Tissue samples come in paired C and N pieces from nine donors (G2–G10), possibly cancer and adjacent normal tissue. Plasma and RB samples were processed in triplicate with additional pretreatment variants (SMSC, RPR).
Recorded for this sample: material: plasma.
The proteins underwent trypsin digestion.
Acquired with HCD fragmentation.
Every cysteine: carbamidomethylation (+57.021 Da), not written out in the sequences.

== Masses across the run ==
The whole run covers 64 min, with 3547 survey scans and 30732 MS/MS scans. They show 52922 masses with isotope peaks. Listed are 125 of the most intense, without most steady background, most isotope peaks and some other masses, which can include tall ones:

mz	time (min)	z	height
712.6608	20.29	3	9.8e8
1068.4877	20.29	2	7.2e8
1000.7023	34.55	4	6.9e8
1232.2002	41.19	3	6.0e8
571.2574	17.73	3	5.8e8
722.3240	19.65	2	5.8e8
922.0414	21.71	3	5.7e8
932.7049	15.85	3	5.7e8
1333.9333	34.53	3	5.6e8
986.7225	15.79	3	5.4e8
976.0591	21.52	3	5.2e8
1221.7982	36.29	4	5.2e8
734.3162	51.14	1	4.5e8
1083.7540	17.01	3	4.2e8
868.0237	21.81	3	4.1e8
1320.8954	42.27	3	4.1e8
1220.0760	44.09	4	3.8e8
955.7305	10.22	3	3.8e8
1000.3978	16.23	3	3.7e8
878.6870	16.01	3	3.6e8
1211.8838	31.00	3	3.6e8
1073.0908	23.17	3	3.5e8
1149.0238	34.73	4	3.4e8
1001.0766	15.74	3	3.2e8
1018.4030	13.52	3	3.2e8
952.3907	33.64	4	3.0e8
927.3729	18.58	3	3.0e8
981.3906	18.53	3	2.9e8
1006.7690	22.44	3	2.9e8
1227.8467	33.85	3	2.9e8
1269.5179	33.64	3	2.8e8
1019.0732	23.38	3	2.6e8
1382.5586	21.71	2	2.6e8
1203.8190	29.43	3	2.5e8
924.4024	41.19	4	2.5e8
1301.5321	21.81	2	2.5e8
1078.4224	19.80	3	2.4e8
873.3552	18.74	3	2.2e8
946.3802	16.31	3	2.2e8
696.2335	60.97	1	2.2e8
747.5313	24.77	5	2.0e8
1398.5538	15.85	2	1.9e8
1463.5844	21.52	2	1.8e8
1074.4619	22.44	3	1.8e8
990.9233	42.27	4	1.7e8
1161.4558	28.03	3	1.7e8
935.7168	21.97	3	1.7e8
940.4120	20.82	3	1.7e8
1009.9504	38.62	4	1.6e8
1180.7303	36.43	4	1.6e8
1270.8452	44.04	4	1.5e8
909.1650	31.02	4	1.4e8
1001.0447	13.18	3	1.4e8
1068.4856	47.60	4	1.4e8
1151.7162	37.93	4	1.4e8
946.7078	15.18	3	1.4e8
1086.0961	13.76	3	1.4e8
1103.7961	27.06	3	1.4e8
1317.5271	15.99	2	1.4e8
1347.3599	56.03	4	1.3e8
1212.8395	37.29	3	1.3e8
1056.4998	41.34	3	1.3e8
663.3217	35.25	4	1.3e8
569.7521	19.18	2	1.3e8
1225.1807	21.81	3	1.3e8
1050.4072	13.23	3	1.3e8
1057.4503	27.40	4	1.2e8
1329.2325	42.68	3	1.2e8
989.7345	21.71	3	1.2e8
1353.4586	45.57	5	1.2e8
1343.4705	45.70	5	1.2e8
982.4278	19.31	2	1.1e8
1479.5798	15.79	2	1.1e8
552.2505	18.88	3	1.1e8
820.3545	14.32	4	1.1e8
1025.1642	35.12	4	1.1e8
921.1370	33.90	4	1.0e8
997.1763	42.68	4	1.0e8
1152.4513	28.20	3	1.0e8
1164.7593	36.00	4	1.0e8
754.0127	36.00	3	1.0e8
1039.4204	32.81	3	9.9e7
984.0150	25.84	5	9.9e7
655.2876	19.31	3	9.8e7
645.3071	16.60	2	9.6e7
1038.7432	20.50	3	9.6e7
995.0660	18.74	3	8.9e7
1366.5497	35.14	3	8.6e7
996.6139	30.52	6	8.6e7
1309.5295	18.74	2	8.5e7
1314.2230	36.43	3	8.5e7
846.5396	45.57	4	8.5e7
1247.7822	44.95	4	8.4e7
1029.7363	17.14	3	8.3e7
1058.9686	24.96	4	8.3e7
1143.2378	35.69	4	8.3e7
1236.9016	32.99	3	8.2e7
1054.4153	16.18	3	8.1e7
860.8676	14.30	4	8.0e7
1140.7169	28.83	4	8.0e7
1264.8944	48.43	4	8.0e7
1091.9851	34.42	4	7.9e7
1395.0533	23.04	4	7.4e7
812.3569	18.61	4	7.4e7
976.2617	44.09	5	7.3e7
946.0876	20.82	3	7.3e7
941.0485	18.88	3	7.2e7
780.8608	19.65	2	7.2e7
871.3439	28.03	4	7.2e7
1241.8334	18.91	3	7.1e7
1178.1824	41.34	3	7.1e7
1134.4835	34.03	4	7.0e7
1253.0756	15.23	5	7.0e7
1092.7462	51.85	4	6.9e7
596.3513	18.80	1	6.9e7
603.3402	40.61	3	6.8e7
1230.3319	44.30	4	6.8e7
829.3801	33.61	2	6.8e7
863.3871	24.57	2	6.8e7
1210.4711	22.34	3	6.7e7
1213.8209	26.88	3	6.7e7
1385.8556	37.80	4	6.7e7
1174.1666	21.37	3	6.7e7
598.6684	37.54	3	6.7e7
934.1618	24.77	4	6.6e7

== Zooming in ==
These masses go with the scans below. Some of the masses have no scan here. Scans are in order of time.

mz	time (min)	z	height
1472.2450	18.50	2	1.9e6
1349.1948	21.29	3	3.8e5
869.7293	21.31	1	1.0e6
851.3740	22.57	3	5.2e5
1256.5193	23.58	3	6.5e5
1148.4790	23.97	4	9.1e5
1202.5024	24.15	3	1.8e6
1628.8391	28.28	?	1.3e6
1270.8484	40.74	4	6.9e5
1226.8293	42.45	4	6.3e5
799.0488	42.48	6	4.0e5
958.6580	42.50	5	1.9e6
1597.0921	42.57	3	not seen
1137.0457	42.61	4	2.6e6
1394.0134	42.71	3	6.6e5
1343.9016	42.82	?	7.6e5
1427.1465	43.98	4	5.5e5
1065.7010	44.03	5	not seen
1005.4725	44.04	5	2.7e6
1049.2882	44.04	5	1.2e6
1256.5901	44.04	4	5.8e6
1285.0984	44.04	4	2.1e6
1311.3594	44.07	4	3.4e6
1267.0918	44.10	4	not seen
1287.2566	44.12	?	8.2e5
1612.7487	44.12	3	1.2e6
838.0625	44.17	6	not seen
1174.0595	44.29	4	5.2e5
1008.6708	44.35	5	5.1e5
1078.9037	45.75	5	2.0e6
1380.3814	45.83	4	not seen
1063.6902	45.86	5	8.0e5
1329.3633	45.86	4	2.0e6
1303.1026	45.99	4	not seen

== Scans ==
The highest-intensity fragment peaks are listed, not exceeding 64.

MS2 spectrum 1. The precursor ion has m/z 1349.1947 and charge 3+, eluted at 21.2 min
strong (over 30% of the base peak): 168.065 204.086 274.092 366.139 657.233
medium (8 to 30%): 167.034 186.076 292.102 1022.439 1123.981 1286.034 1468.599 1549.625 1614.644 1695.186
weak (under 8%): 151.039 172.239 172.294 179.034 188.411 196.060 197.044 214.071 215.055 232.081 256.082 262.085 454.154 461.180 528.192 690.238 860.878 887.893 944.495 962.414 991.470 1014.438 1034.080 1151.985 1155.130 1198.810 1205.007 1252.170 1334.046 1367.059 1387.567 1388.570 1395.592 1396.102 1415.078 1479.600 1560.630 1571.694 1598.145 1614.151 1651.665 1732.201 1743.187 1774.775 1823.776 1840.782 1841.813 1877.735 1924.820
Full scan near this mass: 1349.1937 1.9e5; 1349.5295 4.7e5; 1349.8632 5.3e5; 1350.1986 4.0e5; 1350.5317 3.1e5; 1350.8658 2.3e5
Sequence: none found

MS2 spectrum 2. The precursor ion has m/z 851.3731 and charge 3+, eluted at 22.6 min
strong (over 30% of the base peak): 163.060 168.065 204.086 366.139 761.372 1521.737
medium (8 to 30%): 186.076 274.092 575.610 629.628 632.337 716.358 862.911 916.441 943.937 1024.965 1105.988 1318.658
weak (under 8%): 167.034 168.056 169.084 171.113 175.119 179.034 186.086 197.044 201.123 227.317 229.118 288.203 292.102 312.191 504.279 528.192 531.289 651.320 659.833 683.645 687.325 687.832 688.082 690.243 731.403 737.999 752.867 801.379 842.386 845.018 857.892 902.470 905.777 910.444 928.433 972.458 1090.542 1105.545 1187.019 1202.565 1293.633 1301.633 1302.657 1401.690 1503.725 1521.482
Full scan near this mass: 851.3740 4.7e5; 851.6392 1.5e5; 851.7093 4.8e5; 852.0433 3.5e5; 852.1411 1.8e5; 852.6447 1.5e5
Sequence: DKIY[Phospho]M[Oxidation]Y[Phospho]GGKIDSTGNVTNELR with an M+2 precursor, probability 85%; alternatively something else, probability 15%
Assigned peaks:
| m/z | ion |
|---|---|
| 175.119 | y1 |
| 288.203 | y2 |
| 531.289 | y4 |
| 632.337 | y5 |
| 651.320 | y12-NH3^2 |
| 659.833 | y12^2 |
| 731.403 | y6 |
| 902.470 | y8 |
| 1090.542 | y10 |
| 1301.633 | y12-NH3 |
| 1318.658 | y12 |

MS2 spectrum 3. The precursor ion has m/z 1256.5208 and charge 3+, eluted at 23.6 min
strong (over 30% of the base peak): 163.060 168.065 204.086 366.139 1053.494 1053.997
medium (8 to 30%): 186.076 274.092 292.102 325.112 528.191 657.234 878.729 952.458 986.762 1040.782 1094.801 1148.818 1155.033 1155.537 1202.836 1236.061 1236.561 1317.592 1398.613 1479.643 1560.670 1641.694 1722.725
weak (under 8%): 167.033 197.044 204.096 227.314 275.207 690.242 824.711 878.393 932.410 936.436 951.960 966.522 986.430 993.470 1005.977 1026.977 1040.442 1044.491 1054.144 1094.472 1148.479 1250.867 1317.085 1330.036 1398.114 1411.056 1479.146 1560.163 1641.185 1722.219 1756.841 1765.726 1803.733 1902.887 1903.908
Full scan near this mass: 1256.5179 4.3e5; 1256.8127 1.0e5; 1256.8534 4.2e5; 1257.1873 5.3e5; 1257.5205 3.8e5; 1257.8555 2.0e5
Sequence: none found

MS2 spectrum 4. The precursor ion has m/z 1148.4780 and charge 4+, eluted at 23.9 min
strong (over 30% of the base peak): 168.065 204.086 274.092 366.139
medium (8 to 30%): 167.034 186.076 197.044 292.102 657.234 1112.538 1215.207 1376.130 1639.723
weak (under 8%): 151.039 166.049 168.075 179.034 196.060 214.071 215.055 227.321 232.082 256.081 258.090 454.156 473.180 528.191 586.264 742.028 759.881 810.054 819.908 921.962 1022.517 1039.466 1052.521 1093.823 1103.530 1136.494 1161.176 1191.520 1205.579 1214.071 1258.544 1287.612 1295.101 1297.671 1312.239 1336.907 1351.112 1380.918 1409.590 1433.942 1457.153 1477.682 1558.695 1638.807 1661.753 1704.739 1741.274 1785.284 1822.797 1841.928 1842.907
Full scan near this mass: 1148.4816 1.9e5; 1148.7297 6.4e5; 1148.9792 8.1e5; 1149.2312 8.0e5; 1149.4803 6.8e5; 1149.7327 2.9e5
Sequence: no peptide assigned

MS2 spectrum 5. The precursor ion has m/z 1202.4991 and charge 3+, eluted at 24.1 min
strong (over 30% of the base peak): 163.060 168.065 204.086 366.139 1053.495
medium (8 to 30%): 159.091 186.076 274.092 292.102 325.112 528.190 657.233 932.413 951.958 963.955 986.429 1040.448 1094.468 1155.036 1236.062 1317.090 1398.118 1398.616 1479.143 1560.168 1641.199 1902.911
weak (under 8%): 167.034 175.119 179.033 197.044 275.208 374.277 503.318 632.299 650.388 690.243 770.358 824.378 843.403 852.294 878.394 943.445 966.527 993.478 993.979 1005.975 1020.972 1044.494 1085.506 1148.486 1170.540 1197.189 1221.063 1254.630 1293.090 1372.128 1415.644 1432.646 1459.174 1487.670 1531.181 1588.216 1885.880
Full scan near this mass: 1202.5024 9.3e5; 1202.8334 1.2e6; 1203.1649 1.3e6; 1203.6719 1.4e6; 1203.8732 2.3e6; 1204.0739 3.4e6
Sequence: FSDGLESNSSTQFEVKK with an N-glycan of about 1703 Da, composition not settled, probability 90%
Assigned peaks:
| m/z | ion |
|---|---|
| 168.065 | HexNAc-2H2O |
| 186.076 | HexNAc-H2O |
| 204.086 | HexNAc |
| 275.208 | y2 |
| 366.139 | HexHexNAc |
| 374.277 | y3 |
| 503.318 | y4 |
| 528.190 | Hex2HexNAc |
| 650.388 | y5 |
| 770.358 | Y2^3 |
| 824.378 | Y3^3 |
| 878.394 | Y4^3 |
| 932.413 | Y5^3 |
| 951.958 | Y0^2 |
| 966.527 | y8 |
| 1053.495 | Y1^2 |
| 1155.036 | Y2^2 |
| 1236.062 | Y3^2 |
| 1254.630 | y11 |
| 1317.090 | Y4^2 |
| 1398.118 | Y5^2 |
| 1398.616 | Y5^2 isotope |
| 1902.911 | Y0 |

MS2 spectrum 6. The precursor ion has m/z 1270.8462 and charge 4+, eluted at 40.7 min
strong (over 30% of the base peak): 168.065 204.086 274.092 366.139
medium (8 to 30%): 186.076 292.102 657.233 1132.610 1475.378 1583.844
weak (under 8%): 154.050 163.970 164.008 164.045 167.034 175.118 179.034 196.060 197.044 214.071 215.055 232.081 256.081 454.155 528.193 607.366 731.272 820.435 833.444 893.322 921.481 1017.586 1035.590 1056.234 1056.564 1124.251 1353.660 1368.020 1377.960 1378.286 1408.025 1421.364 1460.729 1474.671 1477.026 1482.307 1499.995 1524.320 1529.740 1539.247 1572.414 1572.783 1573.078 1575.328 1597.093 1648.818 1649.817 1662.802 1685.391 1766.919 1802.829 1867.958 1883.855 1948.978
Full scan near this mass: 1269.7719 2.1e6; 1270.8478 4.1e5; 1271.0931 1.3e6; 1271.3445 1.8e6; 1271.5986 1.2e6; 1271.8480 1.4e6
Sequence: LSLHRPALEDLLLGSEAN[Glycan:HexNAc5Hex5NeuAc1]LTCTLTGLR, probability 90%
Assigned peaks:
| m/z | ion |
|---|---|
| 168.065 | HexNAc-2H2O |
| 175.118 | y1 |
| 186.076 | HexNAc-H2O |
| 204.086 | HexNAc |
| 274.092 | NeuAc-H2O |
| 292.102 | NeuAc |
| 366.139 | HexHexNAc |
| 528.193 | Hex2HexNAc |
| 607.366 | b5 |
| 657.233 | HexHexNAcNeuAc |
| 820.435 | y7 |
| 921.481 | y8 |
| 1017.586 | b9 |
| 1056.234 | Y1^3 |
| 1056.564 | Y1^3 isotope |
| 1132.610 | b10 |
| 1482.307 | Y0^2 |
| 1583.844 | Y1^2 |
| 1685.391 | Y2^2 |

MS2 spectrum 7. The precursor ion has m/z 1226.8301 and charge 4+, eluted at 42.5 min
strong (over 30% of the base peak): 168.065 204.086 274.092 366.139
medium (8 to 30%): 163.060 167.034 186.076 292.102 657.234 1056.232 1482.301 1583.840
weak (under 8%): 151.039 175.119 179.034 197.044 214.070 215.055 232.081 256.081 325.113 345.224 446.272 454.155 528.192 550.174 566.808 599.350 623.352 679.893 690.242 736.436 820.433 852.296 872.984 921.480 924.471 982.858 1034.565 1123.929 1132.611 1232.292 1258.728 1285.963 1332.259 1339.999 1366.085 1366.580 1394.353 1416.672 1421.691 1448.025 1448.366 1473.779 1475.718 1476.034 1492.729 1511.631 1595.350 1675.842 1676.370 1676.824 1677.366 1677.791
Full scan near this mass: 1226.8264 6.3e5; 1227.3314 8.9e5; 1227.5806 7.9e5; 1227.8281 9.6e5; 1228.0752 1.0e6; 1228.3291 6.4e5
Sequence: LSLHRPALEDLLLGSEANLTCTLTGLR plus an N-glycan near 1940 Da; its composition is open, taking the precursor as the M+1 isotope peak, probability 90%
Assigned peaks:
| m/z | ion |
|---|---|
| 168.065 | HexNAc-2H2O |
| 175.119 | y1 |
| 186.076 | HexNAc-H2O |
| 204.086 | HexNAc |
| 345.224 | y3 |
| 366.139 | HexHexNAc |
| 446.272 | y4 |
| 528.192 | Hex2HexNAc |
| 566.808 | b10^2 |
| 623.352 | b11^2 |
| 679.893 | b12^2 |
| 736.436 | b13^2 |
| 820.433 | y7 |
| 872.984 | b16^2 |
| 921.480 | y8 |
| 1034.565 | y9 |
| 1056.232 | Y1^3 |
| 1123.929 | Y2^3 |
| 1132.611 | b10 |
| 1475.718 | y14-NH3 |
| 1482.301 | Y0^2 |
| 1492.729 | y14 |
| 1583.840 | Y1^2 |

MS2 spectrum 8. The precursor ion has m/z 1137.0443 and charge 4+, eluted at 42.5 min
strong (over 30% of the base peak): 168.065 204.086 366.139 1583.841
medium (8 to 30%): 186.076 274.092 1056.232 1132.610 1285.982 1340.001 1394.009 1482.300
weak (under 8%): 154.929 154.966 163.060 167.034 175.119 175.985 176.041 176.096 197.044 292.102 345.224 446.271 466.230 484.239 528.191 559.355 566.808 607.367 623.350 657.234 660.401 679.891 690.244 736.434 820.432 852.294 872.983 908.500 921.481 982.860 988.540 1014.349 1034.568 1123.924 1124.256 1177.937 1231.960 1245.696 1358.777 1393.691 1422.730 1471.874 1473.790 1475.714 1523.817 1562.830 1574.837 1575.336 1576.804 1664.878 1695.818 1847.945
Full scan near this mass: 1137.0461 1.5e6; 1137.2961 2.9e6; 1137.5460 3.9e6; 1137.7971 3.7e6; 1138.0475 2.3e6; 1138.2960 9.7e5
Sequence: LSLHRPALEDLLLGSEANLTCTLTGLR, glycosylated (about 1582 Da of glycan, composition uncertain), probability 90%
Assigned peaks:
| m/z | ion |
|---|---|
| 168.065 | HexNAc-2H2O |
| 175.119 | y1 |
| 186.076 | HexNAc-H2O |
| 204.086 | HexNAc |
| 345.224 | y3 |
| 366.139 | HexHexNAc |
| 446.271 | y4 |
| 528.191 | Hex2HexNAc |
| 559.355 | y5 |
| 566.808 | b10^2 |
| 607.367 | b5 |
| 623.350 | b11^2 |
| 660.401 | y6 |
| 679.891 | b12^2 |
| 736.434 | b13^2 |
| 820.432 | y7 |
| 872.983 | b16^2 |
| 908.500 | b17^2 |
| 921.481 | y8 |
| 988.540 | Y0^3 |
| 1034.568 | y9 |
| 1056.232 | Y1^3 |
| 1123.924 | Y2^3 |
| 1124.256 | Y2^3 isotope |
| 1132.610 | b10 |
| 1177.937 | Y3^3 |
| 1231.960 | Y4^3 |
| 1245.696 | b11 |
| 1285.982 | Y5^3 |
| 1358.777 | b12 |
| 1471.874 | b13 |
| 1475.714 | y14-NH3 |
| 1482.300 | Y0^2 |
| 1583.841 | Y1^2 |

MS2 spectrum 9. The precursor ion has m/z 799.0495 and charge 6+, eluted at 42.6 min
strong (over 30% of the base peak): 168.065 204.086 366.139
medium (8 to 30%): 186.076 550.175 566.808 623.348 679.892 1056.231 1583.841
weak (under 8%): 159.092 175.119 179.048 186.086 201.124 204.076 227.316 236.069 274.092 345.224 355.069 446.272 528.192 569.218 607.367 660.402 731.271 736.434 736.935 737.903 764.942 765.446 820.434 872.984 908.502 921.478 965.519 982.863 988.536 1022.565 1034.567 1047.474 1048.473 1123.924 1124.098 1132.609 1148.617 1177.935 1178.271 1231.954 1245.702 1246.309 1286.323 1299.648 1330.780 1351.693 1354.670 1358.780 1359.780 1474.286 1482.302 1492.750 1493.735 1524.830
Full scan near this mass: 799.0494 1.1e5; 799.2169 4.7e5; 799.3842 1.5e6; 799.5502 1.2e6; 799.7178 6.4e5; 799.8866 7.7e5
Sequence: LSLHRPALEDLLLGSEAN[Glycan:HexNAc5Hex5]LTCTLTGLR, probability 90%
Assigned peaks:
| m/z | ion |
|---|---|
| 168.065 | HexNAc-2H2O |
| 175.119 | y1 |
| 186.076 | HexNAc-H2O |
| 186.086 | AN internal |
| 201.124 | b2 |
| 204.086 | HexNAc |
| 345.224 | y3 |
| 366.139 | HexHexNAc |
| 446.272 | y4 |
| 528.192 | Hex2HexNAc |
| 566.808 | b10^2 |
| 607.367 | b5 |
| 623.348 | b11^2 |
| 660.402 | y6 |
| 679.892 | b12^2 |
| 736.434 | b13^2 |
| 736.935 | b13^2 isotope |
| 764.942 | b14^2 |
| 765.446 | b14^2 isotope |
| 820.434 | y7 |
| 872.984 | b16^2 |
| 908.502 | b17^2 |
| 921.478 | y8 |
| 965.519 | b18^2 |
| 988.536 | Y0^3 |
| 1034.567 | y9 |
| 1056.231 | Y1^3 |
| 1123.924 | Y2^3 |
| 1132.609 | b10 |
| 1148.617 | y10 |
| 1177.935 | Y3^3 |
| 1231.954 | Y4^3 |
| 1245.702 | b11 |
| 1330.780 | a12 |
| 1358.780 | b12 |
| 1359.780 | b12 isotope |
| 1482.302 | Y0^2 |
| 1492.750 | y14 |
| 1583.841 | Y1^2 |

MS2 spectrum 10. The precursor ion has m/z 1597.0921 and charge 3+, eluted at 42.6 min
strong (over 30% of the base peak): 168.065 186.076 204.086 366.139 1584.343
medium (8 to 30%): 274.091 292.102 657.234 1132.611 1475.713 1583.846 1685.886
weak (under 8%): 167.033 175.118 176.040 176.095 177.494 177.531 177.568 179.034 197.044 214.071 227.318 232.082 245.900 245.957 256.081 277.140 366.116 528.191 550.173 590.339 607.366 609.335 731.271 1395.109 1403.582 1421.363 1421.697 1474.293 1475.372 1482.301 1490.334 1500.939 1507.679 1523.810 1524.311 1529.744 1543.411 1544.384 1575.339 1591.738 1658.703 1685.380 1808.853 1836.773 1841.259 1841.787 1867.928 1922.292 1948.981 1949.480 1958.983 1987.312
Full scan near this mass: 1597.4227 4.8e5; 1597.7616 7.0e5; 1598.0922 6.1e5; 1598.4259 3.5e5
Sequence: none found

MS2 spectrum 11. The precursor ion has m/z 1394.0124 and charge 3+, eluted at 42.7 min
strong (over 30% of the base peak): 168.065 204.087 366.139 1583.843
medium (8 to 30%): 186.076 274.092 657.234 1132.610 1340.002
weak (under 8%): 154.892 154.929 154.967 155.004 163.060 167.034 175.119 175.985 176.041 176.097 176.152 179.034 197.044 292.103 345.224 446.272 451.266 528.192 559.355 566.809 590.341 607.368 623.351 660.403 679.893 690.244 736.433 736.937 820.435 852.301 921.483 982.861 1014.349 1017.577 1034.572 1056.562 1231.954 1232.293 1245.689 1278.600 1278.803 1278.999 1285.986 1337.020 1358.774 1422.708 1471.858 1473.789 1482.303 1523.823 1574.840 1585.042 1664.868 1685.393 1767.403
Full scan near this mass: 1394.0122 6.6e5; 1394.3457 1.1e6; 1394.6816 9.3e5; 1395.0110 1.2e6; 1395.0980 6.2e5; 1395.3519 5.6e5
Sequence: LSLHRPALEDLLLGSEANLTCTLTGLR plus an N-glycan near 1216 Da; its composition is open, probability 90%
Assigned peaks:
| m/z | ion |
|---|---|
| 168.065 | HexNAc-2H2O |
| 175.119 | y1 |
| 186.076 | HexNAc-H2O |
| 204.087 | HexNAc |
| 345.224 | y3 |
| 366.139 | HexHexNAc |
| 446.272 | y4 |
| 451.266 | b4 |
| 528.192 | Hex2HexNAc |
| 559.355 | y5 |
| 566.809 | b10^2 |
| 590.341 | b5-NH3 |
| 607.368 | b5 |
| 623.351 | b11^2 |
| 660.403 | y6 |
| 679.893 | b12^2 |
| 736.433 | b13^2 |
| 736.937 | b13^2 isotope |
| 820.435 | y7 |
| 921.483 | y8 |
| 1017.577 | b9 |
| 1034.572 | y9 |
| 1132.610 | b10 |
| 1231.954 | Y4^3 |
| 1232.293 | Y4^3 isotope |
| 1245.689 | b11 |
| 1285.986 | Y5^3 |
| 1358.774 | b12 |
| 1471.858 | b13 |
| 1482.303 | Y0^2 |
| 1583.843 | Y1^2 |
| 1685.393 | Y2^2 |

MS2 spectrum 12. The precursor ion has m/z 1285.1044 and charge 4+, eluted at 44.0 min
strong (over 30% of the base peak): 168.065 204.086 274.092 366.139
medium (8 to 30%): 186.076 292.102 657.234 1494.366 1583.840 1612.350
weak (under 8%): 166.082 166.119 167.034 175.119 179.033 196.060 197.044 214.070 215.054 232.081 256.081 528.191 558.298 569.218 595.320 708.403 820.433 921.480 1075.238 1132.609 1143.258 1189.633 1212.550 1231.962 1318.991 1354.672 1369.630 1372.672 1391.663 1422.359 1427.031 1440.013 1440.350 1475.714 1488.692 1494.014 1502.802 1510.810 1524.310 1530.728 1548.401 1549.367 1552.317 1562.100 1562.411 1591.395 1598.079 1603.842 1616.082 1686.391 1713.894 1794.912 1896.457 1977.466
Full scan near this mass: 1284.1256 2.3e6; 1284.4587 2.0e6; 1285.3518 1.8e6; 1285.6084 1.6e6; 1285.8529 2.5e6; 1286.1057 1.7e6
Sequence: no confident match

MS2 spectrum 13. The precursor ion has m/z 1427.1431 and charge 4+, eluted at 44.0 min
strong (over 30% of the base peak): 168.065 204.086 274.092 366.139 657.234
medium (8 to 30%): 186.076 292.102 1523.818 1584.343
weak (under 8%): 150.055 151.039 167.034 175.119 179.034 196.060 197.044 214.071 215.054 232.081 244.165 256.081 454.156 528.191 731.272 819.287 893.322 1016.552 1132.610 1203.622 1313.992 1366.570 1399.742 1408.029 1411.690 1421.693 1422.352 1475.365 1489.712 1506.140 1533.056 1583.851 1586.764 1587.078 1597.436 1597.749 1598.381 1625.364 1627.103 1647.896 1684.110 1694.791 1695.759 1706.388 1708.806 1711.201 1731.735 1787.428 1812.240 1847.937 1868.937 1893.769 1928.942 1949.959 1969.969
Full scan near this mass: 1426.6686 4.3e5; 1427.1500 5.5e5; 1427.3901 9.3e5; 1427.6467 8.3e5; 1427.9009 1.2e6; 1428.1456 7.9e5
Sequence: no peptide assigned

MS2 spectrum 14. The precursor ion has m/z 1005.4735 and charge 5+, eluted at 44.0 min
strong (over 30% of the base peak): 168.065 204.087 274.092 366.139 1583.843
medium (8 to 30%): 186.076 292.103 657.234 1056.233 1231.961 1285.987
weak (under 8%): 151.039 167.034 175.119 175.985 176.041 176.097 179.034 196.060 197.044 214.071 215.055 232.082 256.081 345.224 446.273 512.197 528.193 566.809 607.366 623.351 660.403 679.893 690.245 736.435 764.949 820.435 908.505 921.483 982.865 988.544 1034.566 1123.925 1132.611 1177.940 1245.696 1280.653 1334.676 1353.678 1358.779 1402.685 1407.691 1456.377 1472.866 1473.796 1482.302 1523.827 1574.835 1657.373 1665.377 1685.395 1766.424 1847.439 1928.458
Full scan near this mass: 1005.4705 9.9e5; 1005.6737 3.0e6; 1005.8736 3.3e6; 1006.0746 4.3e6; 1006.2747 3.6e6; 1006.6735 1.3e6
Sequence: LSLHRPALEDLLLGSEAN[Glycan:HexNAc4Hex5Fuc1NeuAc1]LTCTLTGLR, probability 90%
Assigned peaks:
| m/z | ion |
|---|---|
| 168.065 | HexNAc-2H2O |
| 175.119 | y1 |
| 186.076 | HexNAc-H2O |
| 204.087 | HexNAc |
| 274.092 | NeuAc-H2O |
| 292.103 | NeuAc |
| 345.224 | y3 |
| 366.139 | HexHexNAc |
| 446.273 | y4 |
| 512.197 | HexHexNAcFuc |
| 528.193 | Hex2HexNAc |
| 566.809 | b10^2 |
| 607.366 | b5 |
| 623.351 | b11^2 |
| 657.234 | HexHexNAcNeuAc |
| 660.403 | y6 |
| 679.893 | b12^2 |
| 736.435 | b13^2 |
| 764.949 | b14^2 |
| 820.435 | y7 |
| 908.505 | b17^2 |
| 921.483 | y8 |
| 988.544 | Y0^3 |
| 1034.566 | y9 |
| 1056.233 | Y1^3 |
| 1123.925 | Y2^3 |
| 1132.611 | b10 |
| 1177.940 | Y3^3 |
| 1231.961 | Y4^3 |
| 1245.696 | b11 |
| 1285.987 | Y5^3 |
| 1358.779 | b12 |
| 1482.302 | Y0^2 |
| 1583.843 | Y1^2 |
| 1685.395 | Y2^2 |
| 1766.424 | Y3^2 |
| 1847.439 | Y4^2 |
| 1928.458 | Y5^2 |

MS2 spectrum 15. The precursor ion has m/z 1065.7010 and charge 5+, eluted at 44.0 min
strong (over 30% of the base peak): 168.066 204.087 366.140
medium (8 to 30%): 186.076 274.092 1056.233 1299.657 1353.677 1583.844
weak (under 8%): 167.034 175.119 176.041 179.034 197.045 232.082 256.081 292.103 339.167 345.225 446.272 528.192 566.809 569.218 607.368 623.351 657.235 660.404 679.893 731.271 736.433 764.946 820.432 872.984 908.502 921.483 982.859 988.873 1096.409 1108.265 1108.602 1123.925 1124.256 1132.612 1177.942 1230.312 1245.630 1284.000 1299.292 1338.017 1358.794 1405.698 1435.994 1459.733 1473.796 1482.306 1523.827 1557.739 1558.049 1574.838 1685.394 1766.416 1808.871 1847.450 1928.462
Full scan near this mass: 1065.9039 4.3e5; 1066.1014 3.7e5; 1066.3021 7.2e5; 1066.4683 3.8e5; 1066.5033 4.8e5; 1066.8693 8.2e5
Sequence: LSLHRPALEDLLLGSEAN[Glycan:HexNAc7Hex4NeuAc1]LTCTLTGLR, probability 90%
Assigned peaks:
| m/z | ion |
|---|---|
| 168.066 | HexNAc-2H2O |
| 175.119 | y1 |
| 186.076 | HexNAc-H2O |
| 204.087 | HexNAc |
| 274.092 | NeuAc-H2O |
| 292.103 | NeuAc |
| 345.225 | y3 |
| 366.140 | HexHexNAc |
| 446.272 | y4 |
| 528.192 | Hex2HexNAc |
| 566.809 | b10^2 |
| 607.368 | b5 |
| 623.351 | b11^2 |
| 657.235 | HexHexNAcNeuAc |
| 660.404 | y6 |
| 679.893 | b12^2 |
| 736.433 | b13^2 |
| 764.946 | b14^2 |
| 820.432 | y7 |
| 872.984 | b16^2 |
| 908.502 | b17^2 |
| 921.483 | y8 |
| 1056.233 | Y1^3 |
| 1123.925 | Y2^3 |
| 1124.256 | Y2^3 isotope |
| 1132.612 | b10 |
| 1177.942 | Y3^3 |
| 1482.306 | Y0^2 |
| 1583.844 | Y1^2 |
| 1685.394 | Y2^2 |
| 1766.416 | Y3^2 |
| 1847.450 | Y4^2 |
| 1928.462 | Y5^2 |

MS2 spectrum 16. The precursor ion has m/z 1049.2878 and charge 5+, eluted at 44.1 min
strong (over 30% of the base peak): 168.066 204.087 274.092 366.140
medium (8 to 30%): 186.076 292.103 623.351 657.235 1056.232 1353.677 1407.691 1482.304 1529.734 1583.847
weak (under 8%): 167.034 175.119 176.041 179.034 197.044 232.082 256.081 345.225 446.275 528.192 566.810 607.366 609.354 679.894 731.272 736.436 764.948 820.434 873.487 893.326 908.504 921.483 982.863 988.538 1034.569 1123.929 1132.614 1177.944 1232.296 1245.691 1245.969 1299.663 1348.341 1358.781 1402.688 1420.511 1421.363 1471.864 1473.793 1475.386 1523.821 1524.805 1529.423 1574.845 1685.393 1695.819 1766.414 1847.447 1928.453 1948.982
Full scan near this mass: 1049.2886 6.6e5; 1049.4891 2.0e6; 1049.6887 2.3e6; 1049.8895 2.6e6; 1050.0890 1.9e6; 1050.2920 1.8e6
Sequence: LSLHRPALEDLLLGSEAN[Glycan:HexNAc5Hex6NeuAc1]LTCTLTGLR, probability 90%
Assigned peaks:
| m/z | ion |
|---|---|
| 168.066 | HexNAc-2H2O |
| 175.119 | y1 |
| 186.076 | HexNAc-H2O |
| 204.087 | HexNAc |
| 274.092 | NeuAc-H2O |
| 292.103 | NeuAc |
| 345.225 | y3 |
| 366.140 | HexHexNAc |
| 446.275 | y4 |
| 528.192 | Hex2HexNAc |
| 566.810 | b10^2 |
| 607.366 | b5 |
| 623.351 | b11^2 |
| 657.235 | HexHexNAcNeuAc |
| 679.894 | b12^2 |
| 736.436 | b13^2 |
| 764.948 | b14^2 |
| 820.434 | y7 |
| 908.504 | b17^2 |
| 921.483 | y8 |
| 988.538 | Y0^3 |
| 1034.569 | y9 |
| 1056.232 | Y1^3 |
| 1123.929 | Y2^3 |
| 1132.614 | b10 |
| 1177.944 | Y3^3 |
| 1245.691 | b11 |
| 1358.781 | b12 |
| 1471.864 | b13 |
| 1482.304 | Y0^2 |
| 1583.847 | Y1^2 |
| 1685.393 | Y2^2 |
| 1766.414 | Y3^2 |
| 1847.447 | Y4^2 |
| 1928.453 | Y5^2 |

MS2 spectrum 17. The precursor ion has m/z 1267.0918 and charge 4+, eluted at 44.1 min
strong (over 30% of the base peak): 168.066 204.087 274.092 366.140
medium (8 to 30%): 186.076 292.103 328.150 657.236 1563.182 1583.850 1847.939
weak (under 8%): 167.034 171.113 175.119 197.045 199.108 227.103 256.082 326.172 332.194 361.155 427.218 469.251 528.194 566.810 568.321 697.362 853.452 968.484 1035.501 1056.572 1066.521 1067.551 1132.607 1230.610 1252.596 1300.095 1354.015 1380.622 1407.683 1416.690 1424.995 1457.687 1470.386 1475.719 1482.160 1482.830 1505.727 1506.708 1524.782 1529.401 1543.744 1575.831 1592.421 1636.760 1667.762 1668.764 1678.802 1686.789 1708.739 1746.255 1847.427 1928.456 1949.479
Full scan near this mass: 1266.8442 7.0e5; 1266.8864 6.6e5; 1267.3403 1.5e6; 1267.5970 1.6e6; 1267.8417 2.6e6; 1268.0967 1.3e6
Sequence: unassigned

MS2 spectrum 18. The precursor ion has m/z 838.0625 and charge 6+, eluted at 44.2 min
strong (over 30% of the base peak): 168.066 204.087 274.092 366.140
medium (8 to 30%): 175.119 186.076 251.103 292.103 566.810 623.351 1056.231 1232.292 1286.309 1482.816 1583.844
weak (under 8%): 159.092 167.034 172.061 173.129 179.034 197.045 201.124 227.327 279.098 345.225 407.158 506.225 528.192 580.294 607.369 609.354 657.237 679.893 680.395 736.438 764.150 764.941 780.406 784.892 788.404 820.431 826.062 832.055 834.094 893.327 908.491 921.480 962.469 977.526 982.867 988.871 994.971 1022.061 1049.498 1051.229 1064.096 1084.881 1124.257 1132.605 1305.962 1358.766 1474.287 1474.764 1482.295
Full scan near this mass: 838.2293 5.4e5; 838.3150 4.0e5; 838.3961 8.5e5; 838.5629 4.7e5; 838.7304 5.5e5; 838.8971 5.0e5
Sequence: LSLHRPALEDLLLGSEAN[Glycan:HexNAc4Hex5Fuc1NeuAc1]LTCTLTGLR, probability 90%
Assigned peaks:
| m/z | ion |
|---|---|
| 168.066 | HexNAc-2H2O |
| 173.129 | a2 |
| 175.119 | y1 |
| 186.076 | HexNAc-H2O |
| 201.124 | b2 |
| 204.087 | HexNAc |
| 274.092 | NeuAc-H2O |
| 292.103 | NeuAc |
| 345.225 | y3 |
| 366.140 | HexHexNAc |
| 528.192 | Hex2HexNAc |
| 566.810 | b10^2 |
| 607.369 | b5 |
| 623.351 | b11^2 |
| 657.237 | HexHexNAcNeuAc |
| 679.893 | b12^2 |
| 736.438 | b13^2 |
| 764.941 | b14^2 |
| 820.431 | y7 |
| 908.491 | b17^2 |
| 921.480 | y8 |
| 1022.061 | b19^2 |
| 1056.231 | Y1^3 |
| 1064.096 | b20-NH3^2 |
| 1132.605 | b10 |
| 1358.766 | b12 |
| 1482.295 | Y0^2 |
| 1583.844 | Y1^2 |

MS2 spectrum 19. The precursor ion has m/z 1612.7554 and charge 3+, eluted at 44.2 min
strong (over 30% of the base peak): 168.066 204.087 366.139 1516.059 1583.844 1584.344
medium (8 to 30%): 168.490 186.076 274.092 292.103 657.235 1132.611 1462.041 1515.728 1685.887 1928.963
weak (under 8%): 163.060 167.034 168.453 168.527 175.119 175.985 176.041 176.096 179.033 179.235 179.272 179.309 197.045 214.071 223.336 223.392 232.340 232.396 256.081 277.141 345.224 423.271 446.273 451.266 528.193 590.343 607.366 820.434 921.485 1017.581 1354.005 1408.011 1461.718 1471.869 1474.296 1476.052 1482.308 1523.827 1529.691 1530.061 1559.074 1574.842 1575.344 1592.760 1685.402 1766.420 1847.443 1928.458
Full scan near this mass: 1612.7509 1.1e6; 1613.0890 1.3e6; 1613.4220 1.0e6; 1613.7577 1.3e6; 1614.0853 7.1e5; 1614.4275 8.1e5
Sequence: LSLHRPALEDLLLGSEAN[Glycan:HexNAc3Hex6NeuAc1]LTCTLTGLR, probability 90%
Assigned peaks:
| m/z | ion |
|---|---|
| 168.066 | HexNAc-2H2O |
| 175.119 | y1 |
| 186.076 | HexNAc-H2O |
| 204.087 | HexNAc |
| 274.092 | NeuAc-H2O |
| 292.103 | NeuAc |
| 345.224 | y3 |
| 366.139 | HexHexNAc |
| 423.271 | a4 |
| 446.273 | y4 |
| 451.266 | b4 |
| 528.193 | Hex2HexNAc |
| 590.343 | b5-NH3 |
| 607.366 | b5 |
| 657.235 | HexHexNAcNeuAc |
| 820.434 | y7 |
| 921.485 | y8 |
| 1017.581 | b9 |
| 1132.611 | b10 |
| 1471.869 | b13 |
| 1482.308 | Y0^2 |
| 1583.844 | Y1^2 |
| 1584.344 | Y1^2 isotope |
| 1766.420 | Y3^2 |
| 1847.443 | Y4^2 |
| 1928.458 | Y5^2 |
| 1928.963 | Y5^2 isotope |

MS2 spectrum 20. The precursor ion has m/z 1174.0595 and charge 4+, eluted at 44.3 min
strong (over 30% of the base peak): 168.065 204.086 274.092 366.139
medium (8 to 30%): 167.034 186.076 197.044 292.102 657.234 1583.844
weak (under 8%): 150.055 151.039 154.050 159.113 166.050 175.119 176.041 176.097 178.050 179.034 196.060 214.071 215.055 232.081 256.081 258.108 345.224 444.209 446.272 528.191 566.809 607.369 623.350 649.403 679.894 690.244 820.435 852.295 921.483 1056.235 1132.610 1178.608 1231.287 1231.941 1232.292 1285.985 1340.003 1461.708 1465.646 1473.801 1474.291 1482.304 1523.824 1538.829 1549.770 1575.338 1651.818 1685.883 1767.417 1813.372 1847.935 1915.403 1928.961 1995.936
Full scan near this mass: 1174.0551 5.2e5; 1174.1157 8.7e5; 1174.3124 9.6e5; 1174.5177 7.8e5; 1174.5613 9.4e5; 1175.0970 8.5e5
Sequence: LSLHRPALEDLLLGSEANLTCTLTGLR, glycosylated (about 1728 Da of glycan, composition uncertain), taking the precursor as the M+2 isotope peak, probability 90%
Assigned peaks:
| m/z | ion |
|---|---|
| 168.065 | HexNAc-2H2O |
| 175.119 | y1 |
| 186.076 | HexNAc-H2O |
| 204.086 | HexNAc |
| 345.224 | y3 |
| 366.139 | HexHexNAc |
| 446.272 | y4 |
| 528.191 | Hex2HexNAc |
| 566.809 | b10^2 |
| 607.369 | b5 |
| 623.350 | b11^2 |
| 679.894 | b12^2 |
| 820.435 | y7 |
| 921.483 | y8 |
| 1056.235 | Y1^3 |
| 1132.610 | b10 |
| 1285.985 | Y5^3 |
| 1482.304 | Y0^2 |
| 1583.844 | Y1^2 |

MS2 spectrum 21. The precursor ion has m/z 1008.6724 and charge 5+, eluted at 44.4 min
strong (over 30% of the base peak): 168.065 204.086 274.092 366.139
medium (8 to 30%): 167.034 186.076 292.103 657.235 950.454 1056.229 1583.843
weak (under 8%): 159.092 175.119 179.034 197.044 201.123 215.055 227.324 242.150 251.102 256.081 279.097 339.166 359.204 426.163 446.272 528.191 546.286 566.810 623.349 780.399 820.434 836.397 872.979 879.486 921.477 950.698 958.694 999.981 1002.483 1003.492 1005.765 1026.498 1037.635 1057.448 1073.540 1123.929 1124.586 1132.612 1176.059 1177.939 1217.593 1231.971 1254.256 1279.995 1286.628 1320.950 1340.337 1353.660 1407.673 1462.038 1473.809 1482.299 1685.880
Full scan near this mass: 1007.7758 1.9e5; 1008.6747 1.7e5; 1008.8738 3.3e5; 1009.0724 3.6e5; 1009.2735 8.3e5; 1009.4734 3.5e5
Sequence: LSLHRPALEDLLLGSEAN[Glycan:HexNAc4Hex6NeuAc1]LTCTLTGLR, probability 90%
Assigned peaks:
| m/z | ion |
|---|---|
| 168.065 | HexNAc-2H2O |
| 175.119 | y1 |
| 186.076 | HexNAc-H2O |
| 201.123 | b2 |
| 204.086 | HexNAc |
| 274.092 | NeuAc-H2O |
| 292.103 | NeuAc |
| 366.139 | HexHexNAc |
| 446.272 | y4 |
| 528.191 | Hex2HexNAc |
| 566.810 | b10^2 |
| 623.349 | b11^2 |
| 657.235 | HexHexNAcNeuAc |
| 820.434 | y7 |
| 872.979 | b16^2 |
| 921.477 | y8 |
| 1056.229 | Y1^3 |
| 1123.929 | Y2^3 |
| 1132.612 | b10 |
| 1177.939 | Y3^3 |
| 1231.971 | Y4^3 |
| 1482.299 | Y0^2 |
| 1583.843 | Y1^2 |

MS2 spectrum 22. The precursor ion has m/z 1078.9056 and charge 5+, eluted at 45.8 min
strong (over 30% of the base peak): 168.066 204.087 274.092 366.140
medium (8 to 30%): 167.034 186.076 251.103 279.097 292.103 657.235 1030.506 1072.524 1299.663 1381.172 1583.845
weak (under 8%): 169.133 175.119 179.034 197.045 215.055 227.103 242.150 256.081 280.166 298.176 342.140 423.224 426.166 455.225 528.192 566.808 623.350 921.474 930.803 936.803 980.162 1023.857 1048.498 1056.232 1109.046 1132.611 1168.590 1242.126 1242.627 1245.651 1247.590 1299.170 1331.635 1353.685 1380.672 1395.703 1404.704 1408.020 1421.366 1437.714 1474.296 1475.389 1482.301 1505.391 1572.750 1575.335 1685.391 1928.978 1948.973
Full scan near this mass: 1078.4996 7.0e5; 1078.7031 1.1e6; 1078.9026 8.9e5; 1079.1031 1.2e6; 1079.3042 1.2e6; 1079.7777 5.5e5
Sequence: unknown

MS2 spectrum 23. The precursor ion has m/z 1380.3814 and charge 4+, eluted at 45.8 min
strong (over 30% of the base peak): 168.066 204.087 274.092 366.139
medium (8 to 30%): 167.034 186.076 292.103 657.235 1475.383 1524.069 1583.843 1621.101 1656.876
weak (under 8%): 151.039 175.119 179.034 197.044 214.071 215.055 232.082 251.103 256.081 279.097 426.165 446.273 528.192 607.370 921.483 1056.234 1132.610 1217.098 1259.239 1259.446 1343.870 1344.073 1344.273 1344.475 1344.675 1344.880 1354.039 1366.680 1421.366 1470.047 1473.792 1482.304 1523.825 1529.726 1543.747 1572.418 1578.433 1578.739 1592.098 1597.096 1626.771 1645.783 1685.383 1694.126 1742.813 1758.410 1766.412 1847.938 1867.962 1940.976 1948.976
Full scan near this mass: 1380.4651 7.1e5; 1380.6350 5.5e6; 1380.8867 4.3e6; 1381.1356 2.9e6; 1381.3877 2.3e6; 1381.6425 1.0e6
Sequence: not identified

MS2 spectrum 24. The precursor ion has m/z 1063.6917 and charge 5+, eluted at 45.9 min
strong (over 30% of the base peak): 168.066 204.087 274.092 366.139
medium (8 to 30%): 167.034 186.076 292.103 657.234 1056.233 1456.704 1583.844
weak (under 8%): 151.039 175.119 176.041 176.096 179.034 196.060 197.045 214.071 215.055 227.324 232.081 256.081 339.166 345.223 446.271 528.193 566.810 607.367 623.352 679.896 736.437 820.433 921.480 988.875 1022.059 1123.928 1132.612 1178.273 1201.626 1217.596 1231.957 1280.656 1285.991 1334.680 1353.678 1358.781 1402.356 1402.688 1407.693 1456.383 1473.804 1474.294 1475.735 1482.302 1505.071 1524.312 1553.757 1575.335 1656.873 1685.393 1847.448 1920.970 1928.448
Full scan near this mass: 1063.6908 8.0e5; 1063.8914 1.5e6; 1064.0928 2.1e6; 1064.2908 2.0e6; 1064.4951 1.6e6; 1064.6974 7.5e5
Sequence: LSLHRPALEDLLLGSEAN[Glycan:HexNAc4Hex5Fuc1NeuAc2]LTCTLTGLR, probability 90%
Assigned peaks:
| m/z | ion |
|---|---|
| 168.066 | HexNAc-2H2O |
| 175.119 | y1 |
| 186.076 | HexNAc-H2O |
| 204.087 | HexNAc |
| 274.092 | NeuAc-H2O |
| 292.103 | NeuAc |
| 345.223 | y3 |
| 366.139 | HexHexNAc |
| 446.271 | y4 |
| 528.193 | Hex2HexNAc |
| 566.810 | b10^2 |
| 607.367 | b5 |
| 623.352 | b11^2 |
| 657.234 | HexHexNAcNeuAc |
| 679.896 | b12^2 |
| 736.437 | b13^2 |
| 820.433 | y7 |
| 921.480 | y8 |
| 1022.059 | b19^2 |
| 1056.233 | Y1^3 |
| 1123.928 | Y2^3 |
| 1132.612 | b10 |
| 1201.626 | y11-H2O |
| 1231.957 | Y4^3 |
| 1285.991 | Y5^3 |
| 1358.781 | b12 |
| 1475.735 | y14-NH3 |
| 1482.302 | Y0^2 |
| 1583.844 | Y1^2 |
| 1656.873 | Y1+Fuc^2 |
| 1685.393 | Y2^2 |
| 1847.448 | Y4^2 |
| 1928.448 | Y5^2 |

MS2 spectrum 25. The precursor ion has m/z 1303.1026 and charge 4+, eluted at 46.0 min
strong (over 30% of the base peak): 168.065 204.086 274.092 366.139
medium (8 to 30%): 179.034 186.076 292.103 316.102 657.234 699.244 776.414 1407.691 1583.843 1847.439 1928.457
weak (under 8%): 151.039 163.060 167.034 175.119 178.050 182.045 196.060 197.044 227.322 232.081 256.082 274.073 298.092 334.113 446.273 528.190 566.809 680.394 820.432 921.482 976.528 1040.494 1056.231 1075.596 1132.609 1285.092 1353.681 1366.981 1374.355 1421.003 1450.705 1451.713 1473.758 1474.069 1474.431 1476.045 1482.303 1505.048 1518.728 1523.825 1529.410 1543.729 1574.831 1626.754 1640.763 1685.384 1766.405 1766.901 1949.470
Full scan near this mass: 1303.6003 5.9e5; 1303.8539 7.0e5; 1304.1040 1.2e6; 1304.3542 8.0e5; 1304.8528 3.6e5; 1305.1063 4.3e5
Sequence: not identified

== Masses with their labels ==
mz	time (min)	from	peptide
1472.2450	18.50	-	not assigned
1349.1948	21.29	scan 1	not assigned
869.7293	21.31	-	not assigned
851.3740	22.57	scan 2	DKIY[Phospho]M[Oxidation]Y[Phospho]GGKIDSTGNVTNELR with an M+2 precursor
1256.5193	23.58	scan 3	not assigned
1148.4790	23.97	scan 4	not assigned
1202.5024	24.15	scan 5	FSDGLESNSSTQFEVKK, glycosylated (about 1703 Da of glycan, composition uncertain)
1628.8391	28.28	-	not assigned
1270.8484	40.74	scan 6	LSLHRPALEDLLLGSEAN[Glycan:HexNAc5Hex5NeuAc1]LTCTLTGLR
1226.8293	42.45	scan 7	LSLHRPALEDLLLGSEANLTCTLTGLR with an N-glycan of about 1940 Da, composition not settled, taking the precursor as the M+1 isotope peak
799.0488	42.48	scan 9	LSLHRPALEDLLLGSEAN[Glycan:HexNAc5Hex5]LTCTLTGLR
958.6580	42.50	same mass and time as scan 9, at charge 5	LSLHRPALEDLLLGSEAN[Glycan:HexNAc5Hex5]LTCTLTGLR
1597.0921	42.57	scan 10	not assigned
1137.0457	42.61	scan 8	LSLHRPALEDLLLGSEANLTCTLTGLR with an N-glycan of about 1582 Da, composition not settled
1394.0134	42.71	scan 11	LSLHRPALEDLLLGSEANLTCTLTGLR plus an N-glycan near 1216 Da; its composition is open
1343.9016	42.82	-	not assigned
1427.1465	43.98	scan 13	not assigned
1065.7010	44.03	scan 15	LSLHRPALEDLLLGSEAN[Glycan:HexNAc7Hex4NeuAc1]LTCTLTGLR
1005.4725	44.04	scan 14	LSLHRPALEDLLLGSEAN[Glycan:HexNAc4Hex5Fuc1NeuAc1]LTCTLTGLR
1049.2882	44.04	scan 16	LSLHRPALEDLLLGSEAN[Glycan:HexNAc5Hex6NeuAc1]LTCTLTGLR
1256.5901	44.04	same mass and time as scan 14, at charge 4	LSLHRPALEDLLLGSEAN[Glycan:HexNAc4Hex5Fuc1NeuAc1]LTCTLTGLR
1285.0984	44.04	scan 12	not assigned
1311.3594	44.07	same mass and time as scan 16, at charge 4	LSLHRPALEDLLLGSEAN[Glycan:HexNAc5Hex6NeuAc1]LTCTLTGLR
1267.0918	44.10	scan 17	not assigned
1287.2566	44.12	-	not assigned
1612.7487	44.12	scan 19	LSLHRPALEDLLLGSEAN[Glycan:HexNAc3Hex6NeuAc1]LTCTLTGLR
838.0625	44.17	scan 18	LSLHRPALEDLLLGSEAN[Glycan:HexNAc4Hex5Fuc1NeuAc1]LTCTLTGLR
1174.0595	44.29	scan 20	LSLHRPALEDLLLGSEANLTCTLTGLR carrying about 1728 Da of N-glycan of unsettled composition, taking the precursor as the M+2 isotope peak
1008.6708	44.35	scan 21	LSLHRPALEDLLLGSEAN[Glycan:HexNAc4Hex6NeuAc1]LTCTLTGLR
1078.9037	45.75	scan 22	not assigned
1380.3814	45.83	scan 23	not assigned
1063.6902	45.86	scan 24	LSLHRPALEDLLLGSEAN[Glycan:HexNAc4Hex5Fuc1NeuAc2]LTCTLTGLR
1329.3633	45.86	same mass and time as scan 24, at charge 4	LSLHRPALEDLLLGSEAN[Glycan:HexNAc4Hex5Fuc1NeuAc2]LTCTLTGLR
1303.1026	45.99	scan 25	not assigned